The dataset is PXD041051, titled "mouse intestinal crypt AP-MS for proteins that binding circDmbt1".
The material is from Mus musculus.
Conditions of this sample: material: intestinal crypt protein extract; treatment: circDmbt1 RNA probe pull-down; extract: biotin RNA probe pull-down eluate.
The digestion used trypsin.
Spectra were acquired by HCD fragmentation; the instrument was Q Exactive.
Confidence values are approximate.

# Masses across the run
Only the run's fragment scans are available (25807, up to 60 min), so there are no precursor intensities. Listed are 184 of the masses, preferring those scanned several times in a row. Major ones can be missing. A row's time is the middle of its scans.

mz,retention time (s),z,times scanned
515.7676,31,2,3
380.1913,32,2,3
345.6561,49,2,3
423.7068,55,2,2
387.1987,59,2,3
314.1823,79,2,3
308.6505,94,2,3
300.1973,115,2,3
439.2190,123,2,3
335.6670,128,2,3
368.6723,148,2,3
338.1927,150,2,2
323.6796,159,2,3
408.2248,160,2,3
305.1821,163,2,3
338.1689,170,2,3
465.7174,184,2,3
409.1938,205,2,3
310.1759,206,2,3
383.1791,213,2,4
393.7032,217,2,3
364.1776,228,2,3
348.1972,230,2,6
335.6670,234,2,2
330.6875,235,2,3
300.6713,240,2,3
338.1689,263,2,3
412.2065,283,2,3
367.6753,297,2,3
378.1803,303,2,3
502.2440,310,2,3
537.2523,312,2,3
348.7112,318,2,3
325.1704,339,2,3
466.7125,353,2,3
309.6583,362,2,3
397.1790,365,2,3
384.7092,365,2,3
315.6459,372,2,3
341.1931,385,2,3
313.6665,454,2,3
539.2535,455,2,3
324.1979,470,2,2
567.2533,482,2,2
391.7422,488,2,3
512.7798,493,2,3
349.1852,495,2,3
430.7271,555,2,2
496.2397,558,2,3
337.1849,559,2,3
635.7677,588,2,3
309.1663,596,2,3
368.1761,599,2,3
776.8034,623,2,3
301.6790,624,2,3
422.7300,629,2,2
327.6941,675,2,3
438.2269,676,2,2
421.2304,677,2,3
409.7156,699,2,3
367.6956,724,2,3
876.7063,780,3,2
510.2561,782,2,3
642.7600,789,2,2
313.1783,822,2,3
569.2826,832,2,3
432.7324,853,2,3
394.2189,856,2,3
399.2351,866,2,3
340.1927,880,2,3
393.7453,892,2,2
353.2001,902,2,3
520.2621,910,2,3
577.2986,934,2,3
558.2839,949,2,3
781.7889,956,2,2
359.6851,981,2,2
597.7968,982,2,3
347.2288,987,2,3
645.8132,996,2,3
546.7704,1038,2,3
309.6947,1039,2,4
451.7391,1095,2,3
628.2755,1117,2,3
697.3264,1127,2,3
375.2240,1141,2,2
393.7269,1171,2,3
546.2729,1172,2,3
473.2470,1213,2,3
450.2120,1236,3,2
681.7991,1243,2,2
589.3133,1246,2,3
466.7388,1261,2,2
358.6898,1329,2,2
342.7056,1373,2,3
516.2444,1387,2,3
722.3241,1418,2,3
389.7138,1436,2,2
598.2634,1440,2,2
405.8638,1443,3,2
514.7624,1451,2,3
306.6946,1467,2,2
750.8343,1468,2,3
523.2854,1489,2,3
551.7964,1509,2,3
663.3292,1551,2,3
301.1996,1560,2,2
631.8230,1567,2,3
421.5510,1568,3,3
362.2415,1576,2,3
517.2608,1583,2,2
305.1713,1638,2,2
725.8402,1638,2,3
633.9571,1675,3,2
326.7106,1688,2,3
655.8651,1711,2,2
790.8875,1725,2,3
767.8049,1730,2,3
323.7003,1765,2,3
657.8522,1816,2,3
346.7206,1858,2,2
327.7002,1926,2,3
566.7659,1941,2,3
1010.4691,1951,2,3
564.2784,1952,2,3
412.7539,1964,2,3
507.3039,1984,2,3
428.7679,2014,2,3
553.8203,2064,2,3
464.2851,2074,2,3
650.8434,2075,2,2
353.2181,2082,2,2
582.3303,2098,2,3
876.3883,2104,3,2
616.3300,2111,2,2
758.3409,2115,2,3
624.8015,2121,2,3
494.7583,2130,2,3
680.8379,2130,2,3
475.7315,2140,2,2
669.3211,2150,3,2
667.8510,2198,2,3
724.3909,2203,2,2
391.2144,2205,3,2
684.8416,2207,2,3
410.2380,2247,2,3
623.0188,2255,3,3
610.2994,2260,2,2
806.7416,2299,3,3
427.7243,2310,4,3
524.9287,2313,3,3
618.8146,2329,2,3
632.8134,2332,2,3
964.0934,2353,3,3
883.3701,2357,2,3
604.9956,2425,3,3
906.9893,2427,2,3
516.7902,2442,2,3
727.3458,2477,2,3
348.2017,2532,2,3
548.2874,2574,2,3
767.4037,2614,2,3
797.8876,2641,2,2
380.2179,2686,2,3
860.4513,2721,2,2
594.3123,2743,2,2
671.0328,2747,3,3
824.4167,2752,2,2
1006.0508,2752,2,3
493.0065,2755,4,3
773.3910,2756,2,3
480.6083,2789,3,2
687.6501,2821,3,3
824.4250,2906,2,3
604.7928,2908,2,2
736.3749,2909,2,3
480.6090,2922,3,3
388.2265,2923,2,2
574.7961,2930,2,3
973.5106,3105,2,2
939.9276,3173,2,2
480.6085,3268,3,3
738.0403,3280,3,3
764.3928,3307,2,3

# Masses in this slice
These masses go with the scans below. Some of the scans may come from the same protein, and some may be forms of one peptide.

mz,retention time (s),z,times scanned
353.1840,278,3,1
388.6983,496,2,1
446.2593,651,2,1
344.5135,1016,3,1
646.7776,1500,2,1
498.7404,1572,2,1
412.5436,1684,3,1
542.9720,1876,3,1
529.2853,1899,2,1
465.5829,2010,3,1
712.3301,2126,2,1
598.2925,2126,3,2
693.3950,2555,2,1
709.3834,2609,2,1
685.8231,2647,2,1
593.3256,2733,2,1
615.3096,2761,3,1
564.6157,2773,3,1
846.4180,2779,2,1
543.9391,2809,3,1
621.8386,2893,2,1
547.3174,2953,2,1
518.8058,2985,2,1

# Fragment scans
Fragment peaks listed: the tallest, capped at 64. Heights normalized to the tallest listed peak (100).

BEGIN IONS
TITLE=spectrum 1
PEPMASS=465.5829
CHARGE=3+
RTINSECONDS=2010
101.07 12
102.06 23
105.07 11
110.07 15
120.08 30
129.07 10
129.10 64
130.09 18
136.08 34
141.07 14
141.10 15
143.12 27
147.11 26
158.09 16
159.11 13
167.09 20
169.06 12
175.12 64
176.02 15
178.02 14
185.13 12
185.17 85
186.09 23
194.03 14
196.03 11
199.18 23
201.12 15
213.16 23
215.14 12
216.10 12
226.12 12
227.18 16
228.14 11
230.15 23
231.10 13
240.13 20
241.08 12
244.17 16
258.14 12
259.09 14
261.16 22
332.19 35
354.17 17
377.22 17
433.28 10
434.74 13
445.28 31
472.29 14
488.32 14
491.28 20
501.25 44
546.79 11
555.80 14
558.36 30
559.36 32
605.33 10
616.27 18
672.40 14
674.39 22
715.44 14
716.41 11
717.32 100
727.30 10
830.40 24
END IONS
Peak labels: [(175.12, "y1"), (488.32, "y4"), (559.36, "y5"), (377.22, "y6++"), (434.74, "y7++"), (491.28, "y8++"), (555.80, "y9++"), (605.33, "y10++"), (186.09, "b2"), (546.79, "y9-H2O++"), (169.06, "b2-NH3"), (158.09, "a2"), (102.06, "Imm-E"), (110.07, "Imm-H")]
Sequence: ANVELDH(cam)ATLVR
Confidence: fairly high

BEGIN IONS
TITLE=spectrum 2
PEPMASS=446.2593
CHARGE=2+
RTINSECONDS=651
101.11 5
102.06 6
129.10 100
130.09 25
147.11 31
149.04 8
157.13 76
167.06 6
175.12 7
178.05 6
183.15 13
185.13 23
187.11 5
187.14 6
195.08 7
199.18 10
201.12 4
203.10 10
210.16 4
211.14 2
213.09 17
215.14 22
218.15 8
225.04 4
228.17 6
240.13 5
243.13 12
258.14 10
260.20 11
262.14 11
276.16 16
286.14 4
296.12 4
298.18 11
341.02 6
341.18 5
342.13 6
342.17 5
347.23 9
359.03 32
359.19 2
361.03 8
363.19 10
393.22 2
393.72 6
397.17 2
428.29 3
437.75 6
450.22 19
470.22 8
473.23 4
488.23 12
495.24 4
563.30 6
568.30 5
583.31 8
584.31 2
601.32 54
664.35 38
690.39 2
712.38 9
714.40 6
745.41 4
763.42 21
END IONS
Peak labels: [(147.11, "y1"), (262.14, "y2"), (363.19, "y3"), (450.22, "y4"), (563.30, "y5"), (664.35, "y6"), (763.42, "y7"), (228.17, "b2"), (745.41, "b7"), (129.10, "y1-H2O"), (130.09, "y1-NH3"), (210.16, "b2-H2O"), (211.14, "b2-NH3"), (101.11, "a1"), (437.75, "precursor-NH3++")]
Sequence: KVTLSTDK
Confidence: high

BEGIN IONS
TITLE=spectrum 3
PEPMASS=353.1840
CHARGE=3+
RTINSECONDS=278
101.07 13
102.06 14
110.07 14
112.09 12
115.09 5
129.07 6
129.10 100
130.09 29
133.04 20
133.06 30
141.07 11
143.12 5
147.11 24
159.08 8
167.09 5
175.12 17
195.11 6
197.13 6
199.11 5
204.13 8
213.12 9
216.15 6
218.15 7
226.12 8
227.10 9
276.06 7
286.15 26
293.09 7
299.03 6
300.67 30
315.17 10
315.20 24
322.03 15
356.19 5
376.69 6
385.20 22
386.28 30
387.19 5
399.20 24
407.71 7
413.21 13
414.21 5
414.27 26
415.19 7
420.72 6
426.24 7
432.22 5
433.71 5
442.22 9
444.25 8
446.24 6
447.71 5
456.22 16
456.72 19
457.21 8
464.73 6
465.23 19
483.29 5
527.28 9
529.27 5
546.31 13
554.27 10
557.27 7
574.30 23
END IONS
Peak labels: [(147.11, "y1"), (286.15, "b2"), (415.19, "b3"), (399.20, "b6++"), (456.22, "b7++"), (129.10, "y1-H2O"), (130.09, "y1-NH3"), (442.22, "y7-H2O++"), (554.27, "b4-NH3"), (447.71, "b7-NH3++"), (387.19, "a3"), (529.27, "precursor++"), (102.06, "Imm-E"), (112.09, "Imm-R-NH3")]
Sequence: REERPENK
Confidence: high

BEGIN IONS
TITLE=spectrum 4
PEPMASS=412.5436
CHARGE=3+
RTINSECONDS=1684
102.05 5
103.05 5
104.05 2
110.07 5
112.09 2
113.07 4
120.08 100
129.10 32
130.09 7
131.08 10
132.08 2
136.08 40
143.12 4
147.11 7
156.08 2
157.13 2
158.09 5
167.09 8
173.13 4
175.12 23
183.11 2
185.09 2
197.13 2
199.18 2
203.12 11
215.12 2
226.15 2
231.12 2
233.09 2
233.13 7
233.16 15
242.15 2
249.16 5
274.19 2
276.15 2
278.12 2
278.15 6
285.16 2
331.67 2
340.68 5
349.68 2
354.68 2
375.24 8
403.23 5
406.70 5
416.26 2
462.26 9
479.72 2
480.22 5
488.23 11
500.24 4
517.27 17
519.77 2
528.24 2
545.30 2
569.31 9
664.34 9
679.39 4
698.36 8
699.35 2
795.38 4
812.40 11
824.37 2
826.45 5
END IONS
Peak labels: [(175.12, "y1"), (274.19, "y2"), (375.24, "y3"), (569.31, "y4"), (285.16, "y4++"), (698.36, "y5"), (349.68, "y5++"), (812.40, "y6"), (406.70, "y6++"), (488.23, "y7++"), (158.09, "y1-NH3"), (276.15, "y4-H2O++"), (340.68, "y5-H2O++"), (795.38, "y6-NH3"), (479.72, "y7-NH3++"), (233.16, "a2"), (102.05, "Imm-E"), (110.07, "Imm-H"), (112.09, "Imm-R-NH3"), (120.08, "Imm-F"), (136.08, "Imm-Y")]
Sequence: FLYNEH(cam)TVR
Confidence: fairly high

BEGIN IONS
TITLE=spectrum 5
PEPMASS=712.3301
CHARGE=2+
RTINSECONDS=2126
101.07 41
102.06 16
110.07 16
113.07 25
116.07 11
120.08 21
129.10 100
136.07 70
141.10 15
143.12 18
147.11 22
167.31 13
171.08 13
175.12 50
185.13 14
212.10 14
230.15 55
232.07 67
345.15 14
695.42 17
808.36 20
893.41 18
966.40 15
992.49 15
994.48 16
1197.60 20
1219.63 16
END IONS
Peak labels: none
Sequence: not identified

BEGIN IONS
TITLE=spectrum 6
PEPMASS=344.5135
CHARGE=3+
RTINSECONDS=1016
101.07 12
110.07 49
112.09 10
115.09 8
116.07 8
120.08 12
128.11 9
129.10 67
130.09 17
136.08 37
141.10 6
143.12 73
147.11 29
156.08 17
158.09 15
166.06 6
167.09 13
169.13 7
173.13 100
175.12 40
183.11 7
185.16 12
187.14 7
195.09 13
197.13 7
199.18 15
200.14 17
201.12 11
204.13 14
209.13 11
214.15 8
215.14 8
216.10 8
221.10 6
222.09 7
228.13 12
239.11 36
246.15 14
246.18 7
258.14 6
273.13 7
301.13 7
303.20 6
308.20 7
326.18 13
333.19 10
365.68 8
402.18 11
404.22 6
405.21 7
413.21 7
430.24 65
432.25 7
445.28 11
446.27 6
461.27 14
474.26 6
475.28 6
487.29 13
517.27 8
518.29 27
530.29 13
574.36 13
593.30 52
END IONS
Peak labels: [(175.12, "y1"), (246.15, "y2"), (333.19, "y3"), (430.24, "y4"), (593.30, "y5"), (365.68, "y6++"), (201.12, "b2"), (158.09, "y1-NH3"), (413.21, "y4-NH3"), (183.11, "b2-H2O"), (173.13, "a2"), (402.18, "internal THY"), (110.07, "Imm-H"), (112.09, "Imm-R-NH3"), (136.08, "Imm-Y")]
Sequence: SLTHYPSAR
Confidence: high

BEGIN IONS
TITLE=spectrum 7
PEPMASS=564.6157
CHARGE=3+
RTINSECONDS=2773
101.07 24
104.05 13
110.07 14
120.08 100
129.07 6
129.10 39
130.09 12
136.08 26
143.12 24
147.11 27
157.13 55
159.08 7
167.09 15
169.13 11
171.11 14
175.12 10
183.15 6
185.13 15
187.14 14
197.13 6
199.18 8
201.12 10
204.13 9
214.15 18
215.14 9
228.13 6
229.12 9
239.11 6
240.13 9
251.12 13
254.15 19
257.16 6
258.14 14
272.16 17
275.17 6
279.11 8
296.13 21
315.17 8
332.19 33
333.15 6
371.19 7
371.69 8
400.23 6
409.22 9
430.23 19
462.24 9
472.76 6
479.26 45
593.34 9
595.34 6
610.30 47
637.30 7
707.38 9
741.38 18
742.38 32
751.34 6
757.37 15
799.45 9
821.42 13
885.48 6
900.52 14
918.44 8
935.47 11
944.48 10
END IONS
Peak labels: [(147.11, "y1"), (275.17, "y2"), (332.19, "y3"), (479.26, "y4"), (240.13, "y4++"), (610.30, "y5"), (757.37, "y6"), (185.13, "b2"), (593.34, "b5"), (707.38, "b6"), (821.42, "b7"), (935.47, "b8"), (129.10, "y1-H2O"), (130.09, "y1-NH3"), (257.16, "y2-H2O"), (258.14, "y2-NH3"), (315.17, "y3-NH3"), (462.24, "y4-NH3"), (918.44, "b8-NH3"), (157.13, "a2"), (187.14, "internal IT-CO"), (197.13, "internal IT-H2O"), (215.14, "internal IT"), (228.13, "internal LN"), (251.12, "internal FM-CO"), (279.11, "internal FM"), (296.13, "internal TH(cam)"), (333.15, "internal FGQ"), (409.22, "internal ITH(cam)"), (101.07, "Imm-Q"), (104.05, "Imm-M"), (110.07, "Imm-H"), (120.08, "Imm-F")]
Sequence: AITH(cam)LNNNFMFGQK
Confidence: medium
Lower-ranked matches: (cam)-AITHLNNNFMFGQK, very low
Too few site-determining ions to place the modification firmly.

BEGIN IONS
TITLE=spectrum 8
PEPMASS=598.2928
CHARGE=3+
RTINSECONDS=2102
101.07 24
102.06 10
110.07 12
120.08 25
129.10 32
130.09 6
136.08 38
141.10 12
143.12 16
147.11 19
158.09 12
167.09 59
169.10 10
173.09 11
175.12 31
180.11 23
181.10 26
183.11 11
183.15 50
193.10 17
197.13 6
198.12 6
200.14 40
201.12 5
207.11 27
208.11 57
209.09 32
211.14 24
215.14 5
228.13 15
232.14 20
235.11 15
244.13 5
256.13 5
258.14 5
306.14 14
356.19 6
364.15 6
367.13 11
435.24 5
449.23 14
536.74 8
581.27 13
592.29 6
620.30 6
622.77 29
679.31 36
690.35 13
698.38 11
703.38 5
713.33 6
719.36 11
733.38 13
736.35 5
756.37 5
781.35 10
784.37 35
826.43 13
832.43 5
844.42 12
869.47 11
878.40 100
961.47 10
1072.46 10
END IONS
Peak labels: [(175.12, "y1"), (232.14, "y2"), (181.10, "y3++"), (581.27, "y5"), (781.35, "y7"), (878.40, "y8"), (536.74, "y9++"), (622.77, "y11++"), (679.31, "y12++"), (784.37, "y14++"), (158.09, "y1-NH3"), (208.11, "b2-H2O"), (209.09, "b2-NH3"), (306.14, "b3-NH3"), (703.38, "b7-H2O"), (449.23, "b8-H2O++"), (101.07, "a1"), (198.12, "a2"), (592.29, "precursor-H2O+++"), (141.10, "internal PA-CO"), (169.10, "internal PA"), (183.15, "internal PL-CO"), (211.14, "internal PL"), (364.15, "internal AEY"), (367.13, "internal GDH(cam)"), (690.35, "internal PLLGDH(cam)"), (102.06, "Imm-E"), (110.07, "Imm-H"), (136.08, "Imm-Y")]
Sequence: QPPLLGDH(cam)PAEYGEGR
Confidence: fairly high

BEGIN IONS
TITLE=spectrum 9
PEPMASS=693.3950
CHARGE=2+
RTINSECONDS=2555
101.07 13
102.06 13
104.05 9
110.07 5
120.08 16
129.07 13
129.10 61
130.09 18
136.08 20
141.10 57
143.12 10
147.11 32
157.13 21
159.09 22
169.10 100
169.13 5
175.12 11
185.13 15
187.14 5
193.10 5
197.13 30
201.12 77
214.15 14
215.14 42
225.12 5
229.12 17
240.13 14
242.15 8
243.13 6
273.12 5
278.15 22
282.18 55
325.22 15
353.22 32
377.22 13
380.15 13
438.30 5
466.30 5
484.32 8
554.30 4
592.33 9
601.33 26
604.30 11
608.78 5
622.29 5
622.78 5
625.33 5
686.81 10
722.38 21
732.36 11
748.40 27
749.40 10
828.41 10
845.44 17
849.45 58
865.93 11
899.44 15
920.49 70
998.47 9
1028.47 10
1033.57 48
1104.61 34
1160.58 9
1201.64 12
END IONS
Peak labels: [(147.11, "y1"), (278.15, "y2"), (377.22, "y3"), (748.40, "y7"), (849.45, "y8"), (920.49, "y9"), (1033.57, "y10"), (1104.61, "y11"), (601.33, "y12++"), (185.13, "b2"), (282.18, "b3"), (353.22, "b4"), (466.30, "b5"), (129.10, "y1-H2O"), (130.09, "y1-NH3"), (592.33, "y12-H2O++"), (157.13, "a2"), (325.22, "a4"), (438.30, "a5"), (240.13, "internal APA"), (273.12, "internal TGN"), (104.05, "Imm-M")]
Sequence: LAPALATGNTVVMK
Confidence: high

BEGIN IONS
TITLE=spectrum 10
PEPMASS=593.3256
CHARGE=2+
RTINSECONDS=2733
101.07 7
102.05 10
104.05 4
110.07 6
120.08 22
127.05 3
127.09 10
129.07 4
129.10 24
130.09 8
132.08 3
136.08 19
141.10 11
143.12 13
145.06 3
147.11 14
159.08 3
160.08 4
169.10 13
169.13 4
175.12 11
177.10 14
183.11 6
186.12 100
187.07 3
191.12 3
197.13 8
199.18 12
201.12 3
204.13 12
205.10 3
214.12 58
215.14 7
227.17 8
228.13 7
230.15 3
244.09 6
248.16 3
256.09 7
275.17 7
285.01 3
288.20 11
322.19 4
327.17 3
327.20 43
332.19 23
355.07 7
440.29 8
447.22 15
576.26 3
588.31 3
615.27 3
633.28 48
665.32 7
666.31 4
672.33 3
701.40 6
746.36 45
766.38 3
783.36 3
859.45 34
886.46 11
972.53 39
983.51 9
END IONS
Peak labels: [(147.11, "y1"), (204.13, "y2"), (275.17, "y3"), (332.19, "y4"), (447.22, "y5"), (576.26, "y6"), (633.28, "y7"), (746.36, "y8"), (859.45, "y9"), (972.53, "y10"), (214.12, "b2"), (327.20, "b3"), (440.29, "b4"), (129.10, "y1-H2O"), (130.09, "y1-NH3"), (615.27, "y7-H2O"), (186.12, "a2"), (101.07, "internal GA-CO"), (129.07, "internal GA"), (159.08, "internal GE-CO"), (187.07, "internal GE"), (199.18, "internal LL-CO"), (227.17, "internal LL"), (244.09, "internal DGA"), (102.05, "Imm-E")]
Sequence: NVLLLGEDGAGK
Confidence: high

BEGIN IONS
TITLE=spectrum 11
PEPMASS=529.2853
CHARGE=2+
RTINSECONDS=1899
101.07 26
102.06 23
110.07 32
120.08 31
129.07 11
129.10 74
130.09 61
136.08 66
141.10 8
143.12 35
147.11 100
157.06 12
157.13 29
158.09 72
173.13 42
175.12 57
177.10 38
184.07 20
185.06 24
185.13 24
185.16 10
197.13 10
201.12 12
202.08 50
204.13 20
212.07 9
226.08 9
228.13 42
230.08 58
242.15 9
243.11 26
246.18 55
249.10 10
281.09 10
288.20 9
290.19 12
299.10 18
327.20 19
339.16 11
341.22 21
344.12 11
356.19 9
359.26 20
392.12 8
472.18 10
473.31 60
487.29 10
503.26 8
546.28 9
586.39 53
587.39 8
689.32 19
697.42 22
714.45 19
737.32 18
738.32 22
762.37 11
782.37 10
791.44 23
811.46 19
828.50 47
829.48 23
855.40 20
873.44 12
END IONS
Peak labels: [(147.11, "y1"), (246.18, "y2"), (359.26, "y3"), (473.31, "y4"), (586.39, "y5"), (714.45, "y6"), (828.50, "y7"), (230.08, "b2"), (344.12, "b3"), (472.18, "b4"), (129.10, "y1-H2O"), (130.09, "y1-NH3"), (697.42, "y6-NH3"), (811.46, "y7-NH3"), (212.07, "b2-H2O"), (202.08, "a2"), (327.20, "internal NLV"), (341.22, "internal LNL"), (356.19, "internal NQL"), (101.07, "Imm-Q")]
Sequence: (cam)-GDNQLNLVK
Confidence: medium

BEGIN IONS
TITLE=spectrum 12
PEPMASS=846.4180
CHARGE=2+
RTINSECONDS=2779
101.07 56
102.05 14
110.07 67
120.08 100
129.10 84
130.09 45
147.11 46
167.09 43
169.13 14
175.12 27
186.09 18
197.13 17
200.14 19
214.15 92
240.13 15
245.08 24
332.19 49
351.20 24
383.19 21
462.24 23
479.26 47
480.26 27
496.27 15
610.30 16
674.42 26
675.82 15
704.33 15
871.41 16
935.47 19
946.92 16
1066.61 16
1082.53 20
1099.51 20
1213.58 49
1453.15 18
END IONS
Peak labels: [(147.11, "y1"), (332.19, "y3"), (479.26, "y4"), (610.30, "y5"), (871.41, "y7"), (1099.51, "y9"), (480.26, "b4"), (935.47, "b8"), (1082.53, "b9"), (1213.58, "b10"), (129.10, "y1-H2O"), (130.09, "y1-NH3"), (462.24, "b4-H2O"), (186.09, "internal GQ"), (101.07, "Imm-Q"), (110.07, "Imm-H"), (120.08, "Imm-F")]
Sequence: AITH(cam)LNNNFMFGQK
Confidence: low
Lower-ranked matches: (cam)-AITHLNNNFMFGQK, very low
Too few site-determining ions to place the modification firmly.

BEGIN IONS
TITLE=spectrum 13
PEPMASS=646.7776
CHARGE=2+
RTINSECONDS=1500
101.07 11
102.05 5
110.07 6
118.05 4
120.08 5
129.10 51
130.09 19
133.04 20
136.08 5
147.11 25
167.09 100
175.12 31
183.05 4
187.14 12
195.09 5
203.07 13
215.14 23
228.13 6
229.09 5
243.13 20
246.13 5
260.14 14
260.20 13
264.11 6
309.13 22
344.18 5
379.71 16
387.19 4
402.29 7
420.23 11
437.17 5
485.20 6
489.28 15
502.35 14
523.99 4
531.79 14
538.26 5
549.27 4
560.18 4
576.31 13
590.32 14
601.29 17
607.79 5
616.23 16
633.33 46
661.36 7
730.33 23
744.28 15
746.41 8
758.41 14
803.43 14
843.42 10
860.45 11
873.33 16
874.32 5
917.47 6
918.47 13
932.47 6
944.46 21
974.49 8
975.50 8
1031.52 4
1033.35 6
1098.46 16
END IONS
Peak labels: [(147.11, "y1"), (260.20, "y2"), (420.23, "y3"), (549.27, "y4"), (1098.46, "y8"), (309.13, "b2"), (616.23, "b4"), (744.28, "b5"), (873.33, "b6"), (437.17, "b6++"), (1033.35, "b7"), (129.10, "y1-H2O"), (130.09, "y1-NH3"), (167.09, "a1"), (101.07, "Imm-Q"), (102.05, "Imm-E"), (110.07, "Imm-H"), (120.08, "Imm-F"), (133.04, "Imm-C(cam)")]
Sequence: H(cam)NC(cam)FQEC(cam)LK
Confidence: low
Lower-ranked matches: (cam)-HNC(cam)FQEC(cam)LK, low
Too few site-determining ions to place the modification firmly.

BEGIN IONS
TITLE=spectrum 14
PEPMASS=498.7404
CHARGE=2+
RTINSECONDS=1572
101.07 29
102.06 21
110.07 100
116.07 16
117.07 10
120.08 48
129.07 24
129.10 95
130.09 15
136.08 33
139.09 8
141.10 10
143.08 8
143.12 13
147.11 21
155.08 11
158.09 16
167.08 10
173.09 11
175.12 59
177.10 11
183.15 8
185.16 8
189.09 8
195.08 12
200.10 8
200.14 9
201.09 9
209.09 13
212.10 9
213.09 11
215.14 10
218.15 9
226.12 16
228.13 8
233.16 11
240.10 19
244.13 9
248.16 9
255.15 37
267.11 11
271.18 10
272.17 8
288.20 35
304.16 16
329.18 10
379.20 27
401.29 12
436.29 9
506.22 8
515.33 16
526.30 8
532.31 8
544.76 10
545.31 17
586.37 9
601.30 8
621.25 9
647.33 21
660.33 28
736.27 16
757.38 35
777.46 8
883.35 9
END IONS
Peak labels: [(175.12, "y1"), (288.20, "y2"), (545.31, "y4"), (660.33, "y5"), (757.38, "y6"), (379.20, "y6++"), (240.10, "b2"), (158.09, "y1-NH3"), (271.18, "y2-NH3"), (212.10, "a2"), (101.07, "Imm-Q"), (102.06, "Imm-E")]
Sequence: (pyro)-QQPDEQLR
Confidence: high

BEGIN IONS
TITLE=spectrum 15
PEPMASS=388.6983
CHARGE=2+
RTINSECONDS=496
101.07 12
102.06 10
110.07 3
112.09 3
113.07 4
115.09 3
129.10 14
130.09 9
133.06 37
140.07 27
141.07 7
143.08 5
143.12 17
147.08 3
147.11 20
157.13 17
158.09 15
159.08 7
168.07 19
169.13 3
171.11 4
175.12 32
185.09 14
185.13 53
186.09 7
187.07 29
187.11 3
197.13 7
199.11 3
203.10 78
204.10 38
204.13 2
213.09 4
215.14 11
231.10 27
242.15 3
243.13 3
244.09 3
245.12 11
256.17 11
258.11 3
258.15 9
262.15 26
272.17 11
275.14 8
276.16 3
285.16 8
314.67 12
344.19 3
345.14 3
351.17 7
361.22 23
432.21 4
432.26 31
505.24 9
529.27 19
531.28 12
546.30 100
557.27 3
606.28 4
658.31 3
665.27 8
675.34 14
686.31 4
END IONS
Peak labels: [(175.12, "y1"), (262.15, "y2"), (361.22, "y3"), (432.26, "y4"), (546.30, "y5"), (675.34, "y6"), (231.10, "b2"), (345.14, "b3"), (158.09, "y1-NH3"), (245.12, "y2-NH3"), (344.19, "y3-NH3"), (529.27, "y5-NH3"), (658.31, "y6-NH3"), (213.09, "b2-H2O"), (203.10, "a2"), (143.12, "internal AV-CO"), (171.11, "internal AV"), (186.09, "internal NA"), (187.11, "internal VS"), (244.09, "internal EN"), (258.15, "internal AVS"), (285.16, "internal NAV"), (102.06, "Imm-E"), (112.09, "Imm-R-NH3")]
Sequence: TENAVSR
Confidence: high

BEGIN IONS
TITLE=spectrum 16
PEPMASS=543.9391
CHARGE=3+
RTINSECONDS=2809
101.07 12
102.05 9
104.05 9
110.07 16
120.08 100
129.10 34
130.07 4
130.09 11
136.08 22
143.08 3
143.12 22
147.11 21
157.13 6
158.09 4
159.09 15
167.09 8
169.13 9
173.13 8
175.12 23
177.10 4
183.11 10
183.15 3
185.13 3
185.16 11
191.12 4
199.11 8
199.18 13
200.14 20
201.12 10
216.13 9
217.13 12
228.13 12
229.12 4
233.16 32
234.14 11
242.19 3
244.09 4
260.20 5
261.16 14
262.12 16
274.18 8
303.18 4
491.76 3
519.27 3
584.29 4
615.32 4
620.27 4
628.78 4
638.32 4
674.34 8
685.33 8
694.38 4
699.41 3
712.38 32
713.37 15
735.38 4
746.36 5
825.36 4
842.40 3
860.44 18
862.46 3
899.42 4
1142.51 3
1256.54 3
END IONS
Peak labels: [(147.11, "y1"), (234.14, "y2"), (519.27, "y5"), (899.42, "y7"), (1142.51, "y9"), (1256.54, "y10"), (628.78, "y10++"), (685.33, "y11++"), (261.16, "b2"), (129.10, "y1-H2O"), (130.09, "y1-NH3"), (216.13, "y2-H2O"), (620.27, "y10-NH3++"), (713.37, "b6-H2O"), (233.16, "a2"), (102.05, "Imm-E"), (110.07, "Imm-H"), (120.08, "Imm-F"), (159.09, "Imm-W")]
Sequence: LFINNEWH(cam)DAVSK
Confidence: low
Lower-ranked matches: LFINNE(cam)WHDAVSK, very low
Too few site-determining ions to place the modification firmly.

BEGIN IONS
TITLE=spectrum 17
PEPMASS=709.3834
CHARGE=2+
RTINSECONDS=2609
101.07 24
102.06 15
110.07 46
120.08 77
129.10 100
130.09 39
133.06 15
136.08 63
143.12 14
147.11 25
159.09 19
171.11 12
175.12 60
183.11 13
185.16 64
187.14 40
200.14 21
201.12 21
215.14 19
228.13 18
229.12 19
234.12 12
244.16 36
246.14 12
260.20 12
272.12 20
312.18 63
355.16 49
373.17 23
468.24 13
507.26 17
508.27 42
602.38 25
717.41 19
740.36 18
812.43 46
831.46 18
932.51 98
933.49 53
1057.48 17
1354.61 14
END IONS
Peak labels: [(147.11, "y1"), (260.20, "y2"), (602.38, "y6"), (717.41, "y7"), (831.46, "y8"), (932.51, "y9"), (272.12, "b3"), (373.17, "b4"), (129.10, "y1-H2O"), (130.09, "y1-NH3"), (355.16, "b4-H2O"), (468.24, "b5-H2O")]
Sequence: GDVTITNDGATILK
Confidence: high

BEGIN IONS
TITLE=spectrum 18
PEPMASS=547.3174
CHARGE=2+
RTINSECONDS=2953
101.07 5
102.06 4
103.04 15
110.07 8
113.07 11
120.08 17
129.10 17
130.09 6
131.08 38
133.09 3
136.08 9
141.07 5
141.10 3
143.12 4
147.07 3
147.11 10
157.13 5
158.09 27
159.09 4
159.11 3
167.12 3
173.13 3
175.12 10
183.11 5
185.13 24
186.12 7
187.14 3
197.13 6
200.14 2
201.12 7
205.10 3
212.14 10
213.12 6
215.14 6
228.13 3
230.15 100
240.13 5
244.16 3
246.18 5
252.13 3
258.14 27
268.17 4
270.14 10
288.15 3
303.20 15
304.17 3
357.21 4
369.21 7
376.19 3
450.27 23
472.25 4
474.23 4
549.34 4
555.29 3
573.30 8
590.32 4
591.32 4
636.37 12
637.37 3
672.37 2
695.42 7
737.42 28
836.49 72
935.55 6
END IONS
Peak labels: [(147.11, "y1"), (246.18, "y2"), (303.20, "y3"), (450.27, "y4"), (549.34, "y5"), (636.37, "y6"), (737.42, "y7"), (369.21, "y7++"), (836.49, "y8"), (935.55, "y9"), (258.14, "b2"), (357.21, "b3"), (129.10, "y1-H2O"), (130.09, "y1-NH3"), (240.13, "b2-H2O"), (131.08, "a1"), (230.15, "a2"), (173.13, "internal VT-CO"), (183.11, "internal VT-H2O"), (201.12, "internal VT"), (205.10, "internal FG"), (270.14, "internal VTS-H2O"), (288.15, "internal VTS"), (304.17, "internal VFG"), (120.08, "Imm-F")]
Sequence: (cam)-TVVTSVFGVK
Confidence: medium

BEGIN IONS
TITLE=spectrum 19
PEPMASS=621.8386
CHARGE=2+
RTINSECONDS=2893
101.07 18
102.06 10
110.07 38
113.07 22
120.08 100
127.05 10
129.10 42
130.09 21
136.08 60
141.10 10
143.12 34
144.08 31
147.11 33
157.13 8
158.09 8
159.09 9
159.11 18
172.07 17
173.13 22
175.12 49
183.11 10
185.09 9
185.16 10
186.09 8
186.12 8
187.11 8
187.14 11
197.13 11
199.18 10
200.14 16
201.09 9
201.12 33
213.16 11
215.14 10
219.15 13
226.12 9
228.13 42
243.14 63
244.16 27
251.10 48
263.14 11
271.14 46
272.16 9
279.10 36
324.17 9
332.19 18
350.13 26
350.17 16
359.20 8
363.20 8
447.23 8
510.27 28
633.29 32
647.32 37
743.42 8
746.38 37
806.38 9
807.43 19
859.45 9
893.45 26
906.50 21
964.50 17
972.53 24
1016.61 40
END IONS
Compared with scan 10, the neutral mass is about 57.03 Da heavier. Recurring here: scan 10's y1, y4, y5, y7, y8, y9 and y10. Moved by the same mass: scan 10's b2 to 271.14.
Peak labels: [(147.11, "y1"), (332.19, "y4"), (447.23, "y5"), (633.29, "y7"), (746.38, "y8"), (859.45, "y9"), (972.53, "y10"), (172.07, "b1"), (271.14, "b2"), (129.10, "y1-H2O"), (130.09, "y1-NH3"), (186.12, "y2-H2O"), (187.11, "y2-NH3"), (144.08, "a1"), (243.14, "a2"), (186.09, "internal GAG"), (102.06, "Imm-E")]
Sequence: (cam)-NVLLLGEDGAGK
Confidence: fairly high

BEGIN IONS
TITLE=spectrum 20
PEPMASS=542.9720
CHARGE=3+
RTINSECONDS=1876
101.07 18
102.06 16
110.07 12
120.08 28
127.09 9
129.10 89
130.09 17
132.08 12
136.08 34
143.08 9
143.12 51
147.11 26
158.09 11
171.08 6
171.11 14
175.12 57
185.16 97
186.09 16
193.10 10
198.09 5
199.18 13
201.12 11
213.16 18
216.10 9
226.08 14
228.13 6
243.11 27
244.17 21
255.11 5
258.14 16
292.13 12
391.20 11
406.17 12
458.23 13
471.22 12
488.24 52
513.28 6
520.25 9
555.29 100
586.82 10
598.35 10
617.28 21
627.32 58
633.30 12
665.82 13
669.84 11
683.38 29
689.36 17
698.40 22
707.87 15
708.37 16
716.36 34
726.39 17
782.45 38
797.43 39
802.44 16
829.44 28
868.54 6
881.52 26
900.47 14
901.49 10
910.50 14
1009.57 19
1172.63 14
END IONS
Peak labels: [(175.12, "y1"), (458.23, "y4"), (555.29, "y5"), (683.38, "y6"), (782.45, "y7"), (881.52, "y8"), (1009.57, "y9"), (1172.63, "y10"), (586.82, "y10++"), (707.87, "y12++"), (213.16, "b2"), (158.09, "y1-NH3"), (185.16, "a2"), (391.20, "internal YQV"), (406.17, "internal NQY"), (101.07, "Imm-Q"), (136.08, "Imm-Y"), (708.37, "y12++ isotope")]
Sequence: VINQYQVVKPPADR
Confidence: high

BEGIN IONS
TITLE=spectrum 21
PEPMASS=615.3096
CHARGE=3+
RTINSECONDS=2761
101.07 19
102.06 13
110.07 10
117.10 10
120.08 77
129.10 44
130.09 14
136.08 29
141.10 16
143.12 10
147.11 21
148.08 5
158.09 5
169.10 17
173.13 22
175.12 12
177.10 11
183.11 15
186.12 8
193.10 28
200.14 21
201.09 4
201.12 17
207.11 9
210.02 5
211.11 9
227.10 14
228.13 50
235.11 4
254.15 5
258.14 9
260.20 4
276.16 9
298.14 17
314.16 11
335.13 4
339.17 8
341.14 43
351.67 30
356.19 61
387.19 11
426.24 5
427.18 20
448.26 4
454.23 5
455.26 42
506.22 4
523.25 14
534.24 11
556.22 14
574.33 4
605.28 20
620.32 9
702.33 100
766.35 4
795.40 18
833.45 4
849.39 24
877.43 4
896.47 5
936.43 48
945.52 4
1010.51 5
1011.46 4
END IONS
Peak labels: [(147.11, "y1"), (276.16, "y2"), (534.24, "y4"), (605.28, "y5"), (702.33, "y6"), (351.67, "y6++"), (849.39, "y7"), (936.43, "y8"), (228.13, "b2"), (356.19, "b3"), (455.26, "b4"), (795.40, "b7"), (129.10, "y1-H2O"), (130.09, "y1-NH3"), (258.14, "y2-H2O"), (387.19, "y3-H2O"), (211.11, "b2-NH3"), (339.17, "b3-NH3"), (200.14, "a2"), (141.10, "internal PA-CO"), (169.10, "internal PA"), (173.13, "internal IS-CO"), (183.11, "internal IS-H2O"), (201.09, "internal AE"), (201.12, "internal IS"), (207.11, "internal SF-CO"), (227.10, "internal PE"), (235.11, "internal SF"), (298.14, "internal PAE"), (341.14, "internal PEN"), (427.18, "internal PAEE"), (454.23, "internal QVPE"), (556.22, "internal PAEEE"), (101.07, "Imm-Q"), (102.06, "Imm-E"), (120.08, "Imm-F")]
Sequence: VQQVPENISFPAEEEK
Confidence: high

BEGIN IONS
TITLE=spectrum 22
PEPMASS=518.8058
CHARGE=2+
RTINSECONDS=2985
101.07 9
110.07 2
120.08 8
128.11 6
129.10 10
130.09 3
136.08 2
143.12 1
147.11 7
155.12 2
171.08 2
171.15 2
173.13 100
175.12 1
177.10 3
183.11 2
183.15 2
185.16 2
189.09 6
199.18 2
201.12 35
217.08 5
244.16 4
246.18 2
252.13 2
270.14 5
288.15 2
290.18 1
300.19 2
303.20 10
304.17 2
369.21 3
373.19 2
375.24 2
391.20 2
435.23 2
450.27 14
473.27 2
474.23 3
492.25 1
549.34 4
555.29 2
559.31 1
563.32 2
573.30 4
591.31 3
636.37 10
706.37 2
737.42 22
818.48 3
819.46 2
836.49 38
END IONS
Peak labels: [(147.11, "y1"), (246.18, "y2"), (303.20, "y3"), (450.27, "y4"), (549.34, "y5"), (636.37, "y6"), (737.42, "y7"), (369.21, "y7++"), (836.49, "y8"), (201.12, "b2"), (300.19, "b3"), (129.10, "y1-H2O"), (130.09, "y1-NH3"), (818.48, "y8-H2O"), (819.46, "y8-NH3"), (183.11, "b2-H2O"), (173.13, "a2"), (171.08, "internal TS-H2O"), (189.09, "internal TS"), (270.14, "internal VTS-H2O"), (288.15, "internal VTS"), (304.17, "internal VFG"), (391.20, "internal SVFG"), (120.08, "Imm-F")]
Sequence: TVVTSVFGVK
Confidence: high

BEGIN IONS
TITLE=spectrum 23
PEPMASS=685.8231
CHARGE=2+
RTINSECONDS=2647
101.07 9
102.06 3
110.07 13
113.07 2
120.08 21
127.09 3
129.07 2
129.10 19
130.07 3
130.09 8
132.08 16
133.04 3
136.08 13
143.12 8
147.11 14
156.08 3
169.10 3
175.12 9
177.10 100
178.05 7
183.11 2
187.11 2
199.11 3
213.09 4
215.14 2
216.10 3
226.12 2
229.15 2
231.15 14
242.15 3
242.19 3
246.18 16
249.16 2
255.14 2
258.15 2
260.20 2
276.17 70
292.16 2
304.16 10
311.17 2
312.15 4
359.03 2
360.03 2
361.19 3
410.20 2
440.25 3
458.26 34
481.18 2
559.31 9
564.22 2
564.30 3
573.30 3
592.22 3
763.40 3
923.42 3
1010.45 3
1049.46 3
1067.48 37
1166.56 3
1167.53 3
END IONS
Peak labels: [(147.11, "y1"), (246.18, "y2"), (458.26, "y4"), (559.31, "y5"), (763.40, "y7"), (923.42, "y8"), (1067.48, "y10"), (1166.56, "y11"), (304.16, "b2"), (361.19, "b3"), (129.10, "y1-H2O"), (130.09, "y1-NH3"), (229.15, "y2-NH3"), (440.25, "y4-H2O"), (1049.46, "y10-H2O"), (177.10, "a1"), (276.17, "a2"), (199.11, "internal TP"), (213.09, "internal PD"), (312.15, "internal PDV"), (120.08, "Imm-F"), (133.04, "Imm-C(cam)")]
Sequence: (cam)-FVGSC(cam)GFTPDVK
Confidence: fairly high

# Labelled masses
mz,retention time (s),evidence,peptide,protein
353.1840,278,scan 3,REERPENK,Prrc2c
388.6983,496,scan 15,TENAVSR,Iars1
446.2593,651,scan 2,KVTLSTDK,Iars1
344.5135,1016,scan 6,SLTHYPSAR,Eps8l3
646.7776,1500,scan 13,H(cam)NC(cam)FQEC(cam)LK (site uncertain),Iars1
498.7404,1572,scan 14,(pyro)-QQPDEQLR,Hnrnpl
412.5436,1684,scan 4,FLYNEH(cam)TVR,Iars1
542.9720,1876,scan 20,VINQYQVVKPPADR,Usp10
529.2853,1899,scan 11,(cam)-GDNQLNLVK (uncertain),"Iars1, if the peptide is right"
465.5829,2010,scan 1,ANVELDH(cam)ATLVR,Tbl2
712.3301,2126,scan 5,unknown,-
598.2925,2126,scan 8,QPPLLGDH(cam)PAEYGEGR,a variant or close relative of Hnrnpl
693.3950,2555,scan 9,LAPALATGNTVVMK,Aldh1b1
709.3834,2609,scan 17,GDVTITNDGATILK,Tcp1 (or a close relative)
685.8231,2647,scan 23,(cam)-FVGSC(cam)GFTPDVK,Tbl2
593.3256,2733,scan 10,NVLLLGEDGAGK,Dync1li1
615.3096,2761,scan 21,VQQVPENISFPAEEEK,Iars1
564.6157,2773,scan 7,AITH(cam)LNNNFMFGQK (uncertain),"Hnrnpl, if the peptide is right"
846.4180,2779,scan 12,AITH(cam)LNNNFMFGQK (uncertain),"Hnrnpl, if the peptide is right"
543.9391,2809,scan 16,LFINNEWH(cam)DAVSK (uncertain),"Aldh1b1, if the peptide is right"
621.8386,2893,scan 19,(cam)-NVLLLGEDGAGK,Dync1li1
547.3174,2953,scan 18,(cam)-TVVTSVFGVK (uncertain),"Iars1, if the peptide is right"
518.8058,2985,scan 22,TVVTSVFGVK,Iars1

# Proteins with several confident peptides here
- Scans 1 and 23: 2 peptides of Transducin beta-like protein 2 (Tbl2, Q9R099). These scans cover residues 128-139 and 239-250 of its 442 residues.
- Scans 2, 4, 13, 15, 21 and 22: 6 peptides of Isoleucine--tRNA ligase, cytoplasmic (Iars1, Q8BU30). These scans cover residues 2-17, 25-33, 678-686, 818-824, 878-885 and 1116-1125 of its 1262 residues. Scans 11 and 18 may belong here too.
- Scans 8 and 14: 2 peptides of Heterogeneous nuclear ribonucleoprotein L (Hnrnpl, Q8R081) or of its close relatives. Scans 7 and 12 may belong here too.